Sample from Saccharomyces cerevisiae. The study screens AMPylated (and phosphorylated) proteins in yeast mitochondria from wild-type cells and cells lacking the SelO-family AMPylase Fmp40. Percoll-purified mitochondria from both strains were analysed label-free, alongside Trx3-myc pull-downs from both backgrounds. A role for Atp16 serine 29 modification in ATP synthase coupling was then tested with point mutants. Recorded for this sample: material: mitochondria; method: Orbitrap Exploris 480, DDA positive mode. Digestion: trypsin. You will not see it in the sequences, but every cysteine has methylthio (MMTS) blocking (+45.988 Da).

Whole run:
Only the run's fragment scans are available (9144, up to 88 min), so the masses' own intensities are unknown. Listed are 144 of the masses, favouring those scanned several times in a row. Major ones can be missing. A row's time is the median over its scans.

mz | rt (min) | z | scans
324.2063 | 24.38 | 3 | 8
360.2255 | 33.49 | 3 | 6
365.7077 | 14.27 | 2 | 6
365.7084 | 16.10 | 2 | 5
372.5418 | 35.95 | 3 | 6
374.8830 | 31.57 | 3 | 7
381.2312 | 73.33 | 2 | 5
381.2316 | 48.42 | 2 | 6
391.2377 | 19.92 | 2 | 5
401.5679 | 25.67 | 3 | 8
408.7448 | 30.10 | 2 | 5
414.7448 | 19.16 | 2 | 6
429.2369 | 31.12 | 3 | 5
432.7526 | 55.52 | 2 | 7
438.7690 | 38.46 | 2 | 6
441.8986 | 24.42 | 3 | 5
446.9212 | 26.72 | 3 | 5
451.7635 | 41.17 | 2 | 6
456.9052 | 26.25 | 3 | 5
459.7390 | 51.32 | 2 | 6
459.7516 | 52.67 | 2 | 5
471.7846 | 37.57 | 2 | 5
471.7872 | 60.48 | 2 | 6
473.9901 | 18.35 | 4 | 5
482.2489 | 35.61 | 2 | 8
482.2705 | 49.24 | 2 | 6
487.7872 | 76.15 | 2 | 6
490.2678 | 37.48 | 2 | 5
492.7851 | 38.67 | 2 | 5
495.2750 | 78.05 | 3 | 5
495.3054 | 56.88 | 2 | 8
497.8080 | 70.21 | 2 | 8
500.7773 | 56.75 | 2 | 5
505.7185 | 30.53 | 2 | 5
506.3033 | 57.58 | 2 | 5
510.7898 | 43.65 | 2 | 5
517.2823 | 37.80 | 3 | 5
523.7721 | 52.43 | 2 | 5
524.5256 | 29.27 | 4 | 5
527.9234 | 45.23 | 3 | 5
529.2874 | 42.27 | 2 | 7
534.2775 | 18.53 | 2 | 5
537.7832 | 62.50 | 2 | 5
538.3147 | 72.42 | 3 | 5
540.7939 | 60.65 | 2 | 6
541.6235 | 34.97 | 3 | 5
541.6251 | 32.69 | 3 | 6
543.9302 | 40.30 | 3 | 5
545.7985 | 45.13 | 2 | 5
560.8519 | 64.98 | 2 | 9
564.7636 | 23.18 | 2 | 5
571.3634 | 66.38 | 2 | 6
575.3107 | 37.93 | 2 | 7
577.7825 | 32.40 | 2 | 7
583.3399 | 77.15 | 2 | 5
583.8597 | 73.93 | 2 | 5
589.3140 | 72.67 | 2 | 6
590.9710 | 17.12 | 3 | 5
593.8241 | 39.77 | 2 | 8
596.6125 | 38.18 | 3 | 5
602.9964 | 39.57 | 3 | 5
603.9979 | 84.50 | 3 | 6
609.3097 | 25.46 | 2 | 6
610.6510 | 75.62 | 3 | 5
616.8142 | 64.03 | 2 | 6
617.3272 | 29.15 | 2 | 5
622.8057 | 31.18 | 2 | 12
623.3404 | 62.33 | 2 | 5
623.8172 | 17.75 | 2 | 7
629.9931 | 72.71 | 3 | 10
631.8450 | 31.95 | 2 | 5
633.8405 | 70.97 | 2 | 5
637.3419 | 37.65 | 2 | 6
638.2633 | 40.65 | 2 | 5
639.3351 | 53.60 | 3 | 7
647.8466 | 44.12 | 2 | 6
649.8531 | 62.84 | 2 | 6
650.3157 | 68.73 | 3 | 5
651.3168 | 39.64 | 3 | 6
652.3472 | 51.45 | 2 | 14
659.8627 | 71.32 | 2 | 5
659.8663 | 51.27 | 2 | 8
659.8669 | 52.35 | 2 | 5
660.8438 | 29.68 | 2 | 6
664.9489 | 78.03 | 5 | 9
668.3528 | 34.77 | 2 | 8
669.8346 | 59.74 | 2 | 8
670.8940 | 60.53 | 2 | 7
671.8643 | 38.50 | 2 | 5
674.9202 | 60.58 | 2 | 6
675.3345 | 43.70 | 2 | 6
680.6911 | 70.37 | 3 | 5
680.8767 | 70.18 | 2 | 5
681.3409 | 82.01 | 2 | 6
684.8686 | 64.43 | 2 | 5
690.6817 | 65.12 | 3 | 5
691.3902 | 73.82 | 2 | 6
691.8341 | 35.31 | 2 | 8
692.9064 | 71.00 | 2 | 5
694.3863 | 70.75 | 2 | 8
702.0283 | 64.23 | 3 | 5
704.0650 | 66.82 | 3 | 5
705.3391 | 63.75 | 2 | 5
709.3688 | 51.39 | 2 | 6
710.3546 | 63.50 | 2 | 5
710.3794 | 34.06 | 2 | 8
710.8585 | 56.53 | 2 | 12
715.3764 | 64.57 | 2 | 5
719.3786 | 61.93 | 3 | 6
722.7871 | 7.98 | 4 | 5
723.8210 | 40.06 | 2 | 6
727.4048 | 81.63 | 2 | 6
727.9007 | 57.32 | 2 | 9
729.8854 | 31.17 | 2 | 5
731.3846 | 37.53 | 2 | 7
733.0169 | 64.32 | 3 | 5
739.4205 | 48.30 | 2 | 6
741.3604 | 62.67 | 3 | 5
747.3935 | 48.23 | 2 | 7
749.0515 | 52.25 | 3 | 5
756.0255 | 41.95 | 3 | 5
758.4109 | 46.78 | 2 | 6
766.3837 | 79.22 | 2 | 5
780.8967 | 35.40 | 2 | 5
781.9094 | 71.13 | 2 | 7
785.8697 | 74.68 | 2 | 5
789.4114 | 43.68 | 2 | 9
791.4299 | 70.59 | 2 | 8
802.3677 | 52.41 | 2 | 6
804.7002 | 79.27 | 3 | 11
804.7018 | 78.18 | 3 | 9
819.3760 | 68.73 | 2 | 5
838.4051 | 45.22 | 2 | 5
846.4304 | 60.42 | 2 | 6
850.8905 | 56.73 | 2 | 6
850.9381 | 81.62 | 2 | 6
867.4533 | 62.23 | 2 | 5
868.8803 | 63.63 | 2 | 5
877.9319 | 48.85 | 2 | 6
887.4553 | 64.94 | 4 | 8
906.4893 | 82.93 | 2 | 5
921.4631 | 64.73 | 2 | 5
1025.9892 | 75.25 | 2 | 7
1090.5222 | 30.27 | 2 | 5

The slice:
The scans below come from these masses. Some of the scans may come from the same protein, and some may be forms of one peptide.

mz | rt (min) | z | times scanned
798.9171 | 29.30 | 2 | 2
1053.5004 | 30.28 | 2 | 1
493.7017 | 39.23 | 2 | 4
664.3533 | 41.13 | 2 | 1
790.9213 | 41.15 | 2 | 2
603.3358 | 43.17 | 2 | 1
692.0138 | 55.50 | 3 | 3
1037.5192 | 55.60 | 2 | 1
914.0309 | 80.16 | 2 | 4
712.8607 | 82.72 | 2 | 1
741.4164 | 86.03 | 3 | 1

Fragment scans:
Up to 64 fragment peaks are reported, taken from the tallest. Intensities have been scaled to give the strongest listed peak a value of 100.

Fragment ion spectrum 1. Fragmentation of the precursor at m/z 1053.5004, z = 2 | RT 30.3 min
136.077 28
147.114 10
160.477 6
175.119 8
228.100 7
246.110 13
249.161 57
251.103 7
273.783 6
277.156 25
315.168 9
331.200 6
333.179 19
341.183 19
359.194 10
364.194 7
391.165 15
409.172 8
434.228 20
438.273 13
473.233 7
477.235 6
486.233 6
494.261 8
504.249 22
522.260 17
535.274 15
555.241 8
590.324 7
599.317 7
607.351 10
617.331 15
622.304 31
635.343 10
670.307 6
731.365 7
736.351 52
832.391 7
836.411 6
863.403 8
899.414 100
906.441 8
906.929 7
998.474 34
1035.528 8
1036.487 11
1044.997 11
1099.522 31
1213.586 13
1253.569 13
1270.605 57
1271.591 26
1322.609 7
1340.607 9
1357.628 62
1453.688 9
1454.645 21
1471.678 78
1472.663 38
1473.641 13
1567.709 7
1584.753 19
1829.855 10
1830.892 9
Annotated peaks:
y1+ +K	147.114
y3+ +GE	333.179
y4+ +T	434.228
y5+ +T	535.274
y6+ +S	622.304
y7+ +N	736.351
y8+ +Y	899.414
y9+ +V	998.474
y10+ +T	1099.522
y11+ +N	1213.586
y12+ +G	1270.605
y13+ +S	1357.628
y14+ +N	1471.678
y15+ +L	1584.753
y18+ +SGT	1829.855
b2+ +IY	277.156
b3+ +S	364.194
b5+ +GT	522.260
b6+ +L	635.343
b8+ +NS	836.411
y3-H2O+	315.168
y12-NH3+	1253.569
y13-NH3+	1340.607
y13-H2O++	670.307
y14-NH3+	1454.645
y15-NH3+	1567.709
y17-NH3++	863.403
y18-H2O++	906.441
y18-NH3++	906.929
b5-H2O+	504.249
b6-H2O+	617.331
b7-H2O+	731.365
a2+	249.161
a5+	494.261
a6+	607.351
precursor-NH3++	1044.997
SGT-H2O internal	228.100
SGT internal	246.110
YS internal	251.103
SGTL internal	359.194
YSGT internal	409.172
imm. Y	136.077
Sequence: IYSGTLNSGNTVYNSTTGEK (99%)
Protein: Ribosome-releasing factor 2, mitochondrial (MEF2, P39677)

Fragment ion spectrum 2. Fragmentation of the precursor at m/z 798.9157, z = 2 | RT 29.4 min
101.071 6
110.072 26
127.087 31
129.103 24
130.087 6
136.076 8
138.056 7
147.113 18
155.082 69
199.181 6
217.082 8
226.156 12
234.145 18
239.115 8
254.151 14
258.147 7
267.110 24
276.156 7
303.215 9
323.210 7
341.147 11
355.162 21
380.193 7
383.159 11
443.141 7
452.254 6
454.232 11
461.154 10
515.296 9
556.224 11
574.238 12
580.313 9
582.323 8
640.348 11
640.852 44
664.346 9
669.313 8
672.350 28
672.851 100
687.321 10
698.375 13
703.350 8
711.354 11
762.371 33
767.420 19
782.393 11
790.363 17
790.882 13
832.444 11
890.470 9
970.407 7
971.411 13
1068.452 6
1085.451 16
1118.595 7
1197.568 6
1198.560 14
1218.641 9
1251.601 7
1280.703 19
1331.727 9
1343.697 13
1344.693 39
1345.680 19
Annotated peaks:
y1+ +K	147.113
y2+ +E	276.156
y6+	762.371
y7+ +K	890.470
y11+	1343.697
y11++	672.350
b2+ +GP	155.082
b3+ +V	254.151
y1-H2O+	129.103
y1-NH3+	130.087
y2-H2O+	258.147
y6-CH4SO+	698.375
y11-CH4SO++	640.348
a2+	127.087
a3+	226.156
PEN internal	341.147
PENL internal	454.232
PENLK internal	582.323
Sequence: GPVPENLKPLM(ox)EEK (90%)
Protein: Elongation factor G, mitochondrial (MEF1, P25039)

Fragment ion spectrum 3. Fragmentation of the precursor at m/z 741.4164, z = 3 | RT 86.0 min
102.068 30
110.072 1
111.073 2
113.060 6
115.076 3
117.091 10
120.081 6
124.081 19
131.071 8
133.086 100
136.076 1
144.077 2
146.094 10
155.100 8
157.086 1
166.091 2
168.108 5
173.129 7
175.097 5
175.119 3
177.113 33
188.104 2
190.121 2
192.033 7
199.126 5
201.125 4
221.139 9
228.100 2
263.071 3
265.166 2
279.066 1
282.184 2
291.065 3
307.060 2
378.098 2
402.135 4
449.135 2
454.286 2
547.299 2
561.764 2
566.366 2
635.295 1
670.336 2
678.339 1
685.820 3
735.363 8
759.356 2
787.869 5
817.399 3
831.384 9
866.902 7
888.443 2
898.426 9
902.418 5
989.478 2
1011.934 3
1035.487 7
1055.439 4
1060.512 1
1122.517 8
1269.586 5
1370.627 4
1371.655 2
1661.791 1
Annotated peaks:
y1+ +R	175.119
y5+	670.336
y6+ +F	817.399
y7+ +A	888.443
y8+ +T	989.478
y9+ +A	1060.512
b3+ +ALP	282.184
imm. F	120.081
imm. Y	136.076
Sequence: ALPIALGTVAIAAATAFYFANR (90%)
Protein: NADH-cytochrome b5 reductase 2 (MCR1, P36060)

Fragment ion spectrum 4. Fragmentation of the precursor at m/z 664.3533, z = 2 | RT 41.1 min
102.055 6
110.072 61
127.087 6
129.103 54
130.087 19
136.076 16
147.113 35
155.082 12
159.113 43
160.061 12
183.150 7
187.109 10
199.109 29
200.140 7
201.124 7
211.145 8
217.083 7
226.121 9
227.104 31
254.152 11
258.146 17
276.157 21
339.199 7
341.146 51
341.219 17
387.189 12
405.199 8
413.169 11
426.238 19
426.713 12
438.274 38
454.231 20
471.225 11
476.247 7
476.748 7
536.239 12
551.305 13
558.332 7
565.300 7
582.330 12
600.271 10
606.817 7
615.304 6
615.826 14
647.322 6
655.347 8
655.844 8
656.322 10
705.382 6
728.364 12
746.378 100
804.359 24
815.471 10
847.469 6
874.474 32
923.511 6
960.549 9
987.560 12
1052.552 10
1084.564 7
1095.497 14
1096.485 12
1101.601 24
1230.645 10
Annotated peaks:
y1+ +K	147.113
y2+ +E	276.157
y3+ +E	405.199
y4+ +M	536.239
y6+ +PL	746.378
y7+ +K	874.474
y8+ +L	987.560
y9+ +N	1101.601
y9++	551.305
y10+ +E	1230.645
y10++	615.826
b2+ +PE	227.104
b3+ +N	341.146
b4+ +L	454.231
b5+ +K	582.330
b8+ +PLM	923.511
b9+ +E	1052.552
y1-H2O+	129.103
y1-NH3+	130.087
y2-H2O+	258.146
y3-H2O+	387.189
y6-H2O+	728.364
y10-H2O++	606.817
b5-NH3+	565.300
a2+	199.109
a4+	426.238
precursor-H2O++	655.347
precursor-NH3++	655.844
PL-CO internal	183.150
PL internal	211.145
PLMEE internal	600.271
imm. E	102.055
Sequence: PENLKPLMEEK (99%)
Protein: Elongation factor G, mitochondrial (MEF1, P25039)

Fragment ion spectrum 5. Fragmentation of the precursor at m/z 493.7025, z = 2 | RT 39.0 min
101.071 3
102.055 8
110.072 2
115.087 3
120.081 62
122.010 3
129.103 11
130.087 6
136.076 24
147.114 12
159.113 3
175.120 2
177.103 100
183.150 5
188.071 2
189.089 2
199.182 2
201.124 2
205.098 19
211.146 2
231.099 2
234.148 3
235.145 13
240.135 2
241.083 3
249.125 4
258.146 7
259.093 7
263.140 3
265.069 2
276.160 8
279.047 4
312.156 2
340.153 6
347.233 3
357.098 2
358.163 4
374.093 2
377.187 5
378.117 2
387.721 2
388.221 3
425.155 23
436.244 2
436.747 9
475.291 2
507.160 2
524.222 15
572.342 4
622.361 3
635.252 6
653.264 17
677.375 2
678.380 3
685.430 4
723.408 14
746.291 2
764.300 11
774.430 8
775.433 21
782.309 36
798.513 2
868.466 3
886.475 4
Annotated peaks:
y1+ +K	147.114
y2+ +E	276.160
y3+ +C	425.155
y4+ +V	524.222
y5+ +E	653.264
y6+ +E	782.309
b2+ +GF	205.098
y1-H2O+	129.103
y1-NH3+	130.087
y2-H2O+	258.146
y5-H2O+	635.252
y6-H2O+	764.300
a2+	177.103
EE-CO internal	231.099
EE-H2O internal	241.083
EE internal	259.093
CE internal	279.047
EEV-H2O internal	340.153
EEV internal	358.163
EVC internal	378.117
EEVC internal	507.160
imm. E	102.055
imm. F	120.081
Sequence: GFEEVCEK (99%)
Protein: Elongation factor G, mitochondrial (MEF1, P25039)

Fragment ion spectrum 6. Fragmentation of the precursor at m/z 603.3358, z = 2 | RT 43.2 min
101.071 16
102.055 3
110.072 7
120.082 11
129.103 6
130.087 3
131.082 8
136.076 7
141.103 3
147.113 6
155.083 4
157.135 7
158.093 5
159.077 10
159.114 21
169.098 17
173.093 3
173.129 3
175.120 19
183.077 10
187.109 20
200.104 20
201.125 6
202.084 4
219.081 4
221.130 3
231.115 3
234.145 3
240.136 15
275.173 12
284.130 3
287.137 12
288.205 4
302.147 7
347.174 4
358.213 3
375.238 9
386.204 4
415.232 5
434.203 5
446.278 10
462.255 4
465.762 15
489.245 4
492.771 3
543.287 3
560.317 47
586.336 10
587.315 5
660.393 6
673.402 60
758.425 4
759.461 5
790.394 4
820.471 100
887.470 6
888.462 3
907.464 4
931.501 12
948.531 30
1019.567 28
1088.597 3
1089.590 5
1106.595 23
Annotated peaks:
y1+ +R	175.120
y2+ +I	288.205
y3+ +S	375.238
y4+ +A	446.278
y5+ +N	560.317
y6+ +L	673.402
y7+ +F	820.471
y8+ +Q	948.531
y9+ +A	1019.567
y10+ +S	1106.595
b2+ +VS	187.109
b4+ +AQ	386.204
y1-NH3+	158.093
y3-NH3+	358.213
y5-NH3+	543.287
y8-NH3+	931.501
y8-H2O++	465.762
y10-H2O+	1088.597
b2-H2O+	169.098
b3-H2O+	240.136
a2+	159.114
SA-CO internal	131.082
SA internal	159.077
SI-CO internal	173.129
AQ internal	200.104
SI internal	201.125
SAQ internal	287.137
AQF internal	347.174
SAQF internal	434.203
imm. Q	101.071
imm. F	120.082
Sequence: VSAQFLNASIR (99%)
Protein: Ribosome-releasing factor 2, mitochondrial (MEF2, P39677)

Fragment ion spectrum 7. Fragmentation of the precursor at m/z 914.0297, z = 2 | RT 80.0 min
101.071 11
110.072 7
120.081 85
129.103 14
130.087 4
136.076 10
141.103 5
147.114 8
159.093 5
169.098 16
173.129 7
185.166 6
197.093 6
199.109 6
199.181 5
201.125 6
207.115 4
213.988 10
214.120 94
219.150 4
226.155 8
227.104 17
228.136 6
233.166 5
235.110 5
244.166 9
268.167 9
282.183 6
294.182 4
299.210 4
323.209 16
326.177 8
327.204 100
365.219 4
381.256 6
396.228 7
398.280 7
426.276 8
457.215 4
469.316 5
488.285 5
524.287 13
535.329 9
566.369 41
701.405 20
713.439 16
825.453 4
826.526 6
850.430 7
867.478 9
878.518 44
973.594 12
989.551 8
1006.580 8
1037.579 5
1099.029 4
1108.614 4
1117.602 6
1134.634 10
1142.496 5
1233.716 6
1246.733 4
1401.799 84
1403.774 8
Annotated peaks:
y1+ +K	147.114
y2+ +F	294.182
y3+ +A	365.219
y5+ +GL	535.329
y8+ +PFV	878.518
y9+ +Q	1006.580
y10+ +Q	1134.634
y11+ +V	1233.716
y13+ +PA	1401.799
y13++	701.405
b2+ +VN	214.120
b3+ +L	327.204
b4+ +V	426.276
y1-H2O+	129.103
y1-NH3+	130.087
y9-NH3+	989.551
y10-NH3+	1117.602
b2-NH3+	197.093
a3+	299.210
a4+	398.280
PA-CO internal	141.103
PA internal	169.098
NL internal	228.136
VPA internal	268.167
PAVQ internal	396.228
PAVQQ internal	524.287
imm. Q	101.071
imm. F	120.081
Sequence: VNLVPAVQQPFVGLAFK (99%)
Protein: Elongation factor G, mitochondrial (MEF1, P25039)

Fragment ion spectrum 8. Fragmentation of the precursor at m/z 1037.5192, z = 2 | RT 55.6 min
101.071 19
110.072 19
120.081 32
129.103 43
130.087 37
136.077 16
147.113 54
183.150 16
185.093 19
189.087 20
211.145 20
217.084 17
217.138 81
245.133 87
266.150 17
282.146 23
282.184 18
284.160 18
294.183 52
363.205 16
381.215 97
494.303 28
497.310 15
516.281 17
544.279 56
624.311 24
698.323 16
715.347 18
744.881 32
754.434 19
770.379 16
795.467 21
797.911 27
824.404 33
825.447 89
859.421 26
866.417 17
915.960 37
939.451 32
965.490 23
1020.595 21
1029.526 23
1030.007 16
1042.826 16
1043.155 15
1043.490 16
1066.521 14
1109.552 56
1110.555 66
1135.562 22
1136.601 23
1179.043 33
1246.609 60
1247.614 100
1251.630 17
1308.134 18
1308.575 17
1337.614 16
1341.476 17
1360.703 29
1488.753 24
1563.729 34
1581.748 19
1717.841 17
Annotated peaks:
y1+ +K	147.113
y2+ +F	294.183
y3+ +S	381.215
y4+ +L	494.303
y8+	939.451
y10+ +AV	1109.552
y11+ +H	1246.609
b2+ +ML	245.133
b7+	715.347
b9+ +IH	965.490
y1-H2O+	129.103
y1-NH3+	130.087
y3-H2O+	363.205
b7-NH3+	698.323
b15-NH3+	1563.729
a2+	217.138
imm. H	110.072
imm. F	120.081
y10+ iso1	1110.555
Sequence: MLINDGAIHAVDSNELSFK (99%)
Protein: Elongation factor G, mitochondrial (MEF1, P25039)

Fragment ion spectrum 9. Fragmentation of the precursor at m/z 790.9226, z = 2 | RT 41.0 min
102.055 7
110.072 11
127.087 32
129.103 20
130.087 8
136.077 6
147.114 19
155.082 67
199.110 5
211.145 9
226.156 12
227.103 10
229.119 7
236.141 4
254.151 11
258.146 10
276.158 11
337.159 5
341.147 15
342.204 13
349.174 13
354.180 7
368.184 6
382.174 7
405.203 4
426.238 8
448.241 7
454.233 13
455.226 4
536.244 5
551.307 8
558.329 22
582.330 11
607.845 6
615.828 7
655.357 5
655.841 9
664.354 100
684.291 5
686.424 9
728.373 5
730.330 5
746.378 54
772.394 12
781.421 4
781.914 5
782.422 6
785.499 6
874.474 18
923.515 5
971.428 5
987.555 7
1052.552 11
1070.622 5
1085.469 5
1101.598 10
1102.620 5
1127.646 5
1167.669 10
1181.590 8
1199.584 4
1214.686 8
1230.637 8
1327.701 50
Relative to scan 2, the neutral mass is about 15.99 Da lighter. Shared peaks include scan 2's b2+, b3+, y1+ and y2+. Shifted by that mass, divided by the ion's charge: that scan's y6+ to 746.378, y7+ to 874.474, y11+ to 1327.701, y11++ to 664.354.
Annotated peaks:
y1+ +K	147.114
y2+ +E	276.158
y3+ +E	405.203
y4+ +M	536.244
y6+ +PL	746.378
y7+ +K	874.474
y8+ +L	987.555
y9+ +N	1101.598
y9++	551.307
y10+ +E	1230.637
y10++	615.828
y11+ +P	1327.701
y11++	664.354
b2+ +GP	155.082
b3+ +V	254.151
y1-H2O+	129.103
y1-NH3+	130.087
y2-H2O+	258.146
y6-H2O+	728.373
y11-H2O++	655.357
y11-NH3++	655.841
b3-H2O+	236.141
a2+	127.087
a3+	226.156
precursor-H2O++	781.914
precursor-NH3++	782.422
PE-CO internal	199.110
PL internal	211.145
PE internal	227.103
PEN internal	341.147
PENL internal	454.233
PENLK internal	582.330
imm. E	102.055
Sequence: GPVPENLKPLMEEK (99%)
Protein: Elongation factor G, mitochondrial (MEF1, P25039)

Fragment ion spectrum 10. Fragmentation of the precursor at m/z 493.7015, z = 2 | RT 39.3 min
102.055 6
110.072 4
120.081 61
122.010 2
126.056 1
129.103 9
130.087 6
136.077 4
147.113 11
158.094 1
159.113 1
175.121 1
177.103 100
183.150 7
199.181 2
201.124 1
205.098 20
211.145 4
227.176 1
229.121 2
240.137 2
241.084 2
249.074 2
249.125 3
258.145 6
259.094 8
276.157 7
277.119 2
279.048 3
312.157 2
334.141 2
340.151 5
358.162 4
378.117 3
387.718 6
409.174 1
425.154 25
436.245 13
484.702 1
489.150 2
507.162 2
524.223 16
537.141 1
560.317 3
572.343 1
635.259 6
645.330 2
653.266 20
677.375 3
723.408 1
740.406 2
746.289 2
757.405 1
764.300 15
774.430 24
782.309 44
Same precursor as scan 5 and at about the same time. The peaks in common include scan 5's b2+, y1+, y2+, y3+, y4+, y5+ and y6+.
Annotated peaks:
y1+ +K	147.113
y2+ +E	276.157
y3+ +C	425.154
y4+ +V	524.223
y5+ +E	653.266
y6+ +E	782.309
b2+ +GF	205.098
b3+ +E	334.141
y1-H2O+	129.103
y1-NH3+	130.087
y2-H2O+	258.145
y5-H2O+	635.259
y6-H2O+	764.300
a2+	177.103
precursor-H2O++	484.702
EV-CO internal	201.124
EV internal	229.121
EE-H2O internal	241.084
VC internal	249.074
FE-CO internal	249.125
EE internal	259.094
FE internal	277.119
CE internal	279.048
EEV-H2O internal	340.151
EEV internal	358.162
EVC internal	378.117
EEVC internal	507.162
imm. E	102.055
imm. F	120.081
Sequence: GFEEVCEK (99%)
Protein: Elongation factor G, mitochondrial (MEF1, P25039)

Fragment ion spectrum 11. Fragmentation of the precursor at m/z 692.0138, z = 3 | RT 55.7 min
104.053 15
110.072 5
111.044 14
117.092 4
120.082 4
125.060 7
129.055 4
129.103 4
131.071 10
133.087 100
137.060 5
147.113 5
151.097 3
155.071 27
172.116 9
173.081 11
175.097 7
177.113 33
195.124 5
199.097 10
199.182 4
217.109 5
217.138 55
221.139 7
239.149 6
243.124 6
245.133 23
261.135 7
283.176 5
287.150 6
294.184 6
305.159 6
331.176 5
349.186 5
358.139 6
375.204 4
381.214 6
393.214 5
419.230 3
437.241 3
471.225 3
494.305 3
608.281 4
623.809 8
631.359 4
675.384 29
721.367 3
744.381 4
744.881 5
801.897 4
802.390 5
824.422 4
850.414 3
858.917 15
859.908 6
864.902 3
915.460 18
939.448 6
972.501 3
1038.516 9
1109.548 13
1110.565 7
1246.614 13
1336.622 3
Same neutral mass as scan 8, in a different charge state and at about the same time. The peaks in common include that scan's b2+, y1+, y2+, y3+, y4+, y8+, y10+ and y11+.
Annotated peaks:
y1+ +K	147.113
y2+ +F	294.184
y3+ +S	381.214
y4+ +L	494.305
y7+ +SNE	824.422
y8+ +D	939.448
y9+ +V	1038.516
y10+ +A	1109.548
y11+ +H	1246.614
y11++	623.809
y14++ +GAI	744.381
y15++ +D	801.897
y16++ +N	858.917
y17++ +I	915.460
b2+ +ML	245.133
y1-H2O+	129.103
a2+	217.138
NDGA internal	358.139
imm. M	104.053
imm. H	110.072
imm. F	120.082
y14++ iso1	744.881
Sequence: MLINDGAIHAVDSNELSFK (99%)
Protein: Elongation factor G, mitochondrial (MEF1, P25039)

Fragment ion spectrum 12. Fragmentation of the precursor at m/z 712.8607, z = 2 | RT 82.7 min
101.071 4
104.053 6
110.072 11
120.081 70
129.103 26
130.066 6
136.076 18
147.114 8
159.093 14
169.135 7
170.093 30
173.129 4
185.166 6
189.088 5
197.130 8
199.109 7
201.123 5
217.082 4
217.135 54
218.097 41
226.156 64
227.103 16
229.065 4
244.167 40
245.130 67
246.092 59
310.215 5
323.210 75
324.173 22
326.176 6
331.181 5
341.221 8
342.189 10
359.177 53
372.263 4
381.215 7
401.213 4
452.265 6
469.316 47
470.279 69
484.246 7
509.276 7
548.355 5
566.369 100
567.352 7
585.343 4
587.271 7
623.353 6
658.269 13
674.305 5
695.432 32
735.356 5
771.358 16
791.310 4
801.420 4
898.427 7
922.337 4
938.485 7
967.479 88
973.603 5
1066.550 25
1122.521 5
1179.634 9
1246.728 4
Annotated peaks:
y1+ +K	147.114
y3+ +SF	381.215
y5+ +GA	509.276
y6+ +C	658.269
y7+ +L	771.358
y9+ +PV	967.479
y9++	484.246
y10+ +V	1066.550
y11+ +I	1179.634
b2+ +NM	246.092
b3+ +I	359.177
y1-H2O+	129.103
b2-NH3+	229.065
a2+	218.097
a3+	331.181
IVP internal	310.215
PVLCGA internal	587.271
imm. M	104.053
imm. F	120.081
Sequence: NMIVPVLCGASFK (99%)
Protein: Ribosome-releasing factor 2, mitochondrial (MEF2, P39677)

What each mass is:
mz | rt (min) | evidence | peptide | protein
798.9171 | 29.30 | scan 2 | GPVPENLKPLM(ox)EEK | MEF1
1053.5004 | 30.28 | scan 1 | IYSGTLNSGNTVYNSTTGEK | MEF2
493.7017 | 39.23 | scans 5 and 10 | GFEEVCEK | MEF1
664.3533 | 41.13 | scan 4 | PENLKPLMEEK | MEF1
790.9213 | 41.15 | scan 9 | GPVPENLKPLMEEK | MEF1
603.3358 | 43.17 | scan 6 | VSAQFLNASIR | MEF2
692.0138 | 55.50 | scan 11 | MLINDGAIHAVDSNELSFK | MEF1
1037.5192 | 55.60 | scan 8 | MLINDGAIHAVDSNELSFK | MEF1
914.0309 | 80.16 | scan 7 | VNLVPAVQQPFVGLAFK | MEF1
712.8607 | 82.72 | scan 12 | NMIVPVLCGASFK | MEF2
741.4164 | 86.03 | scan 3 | ALPIALGTVAIAAATAFYFANR | MCR1

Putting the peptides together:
- Scans 1, 6 and 12: 3 peptides of Ribosome-releasing factor 2, mitochondrial (MEF2, P39677). These scans cover residues 280-290, 296-308 and 379-398 of its 819 residues.
- Scans 2, 4, 5, 7, 8, 9, 10 and 11: 5 peptides of Elongation factor G, mitochondrial (MEF1, P25039). These scans cover residues 264-277, 365-381, 608-615 and 628-646 of its 761 residues.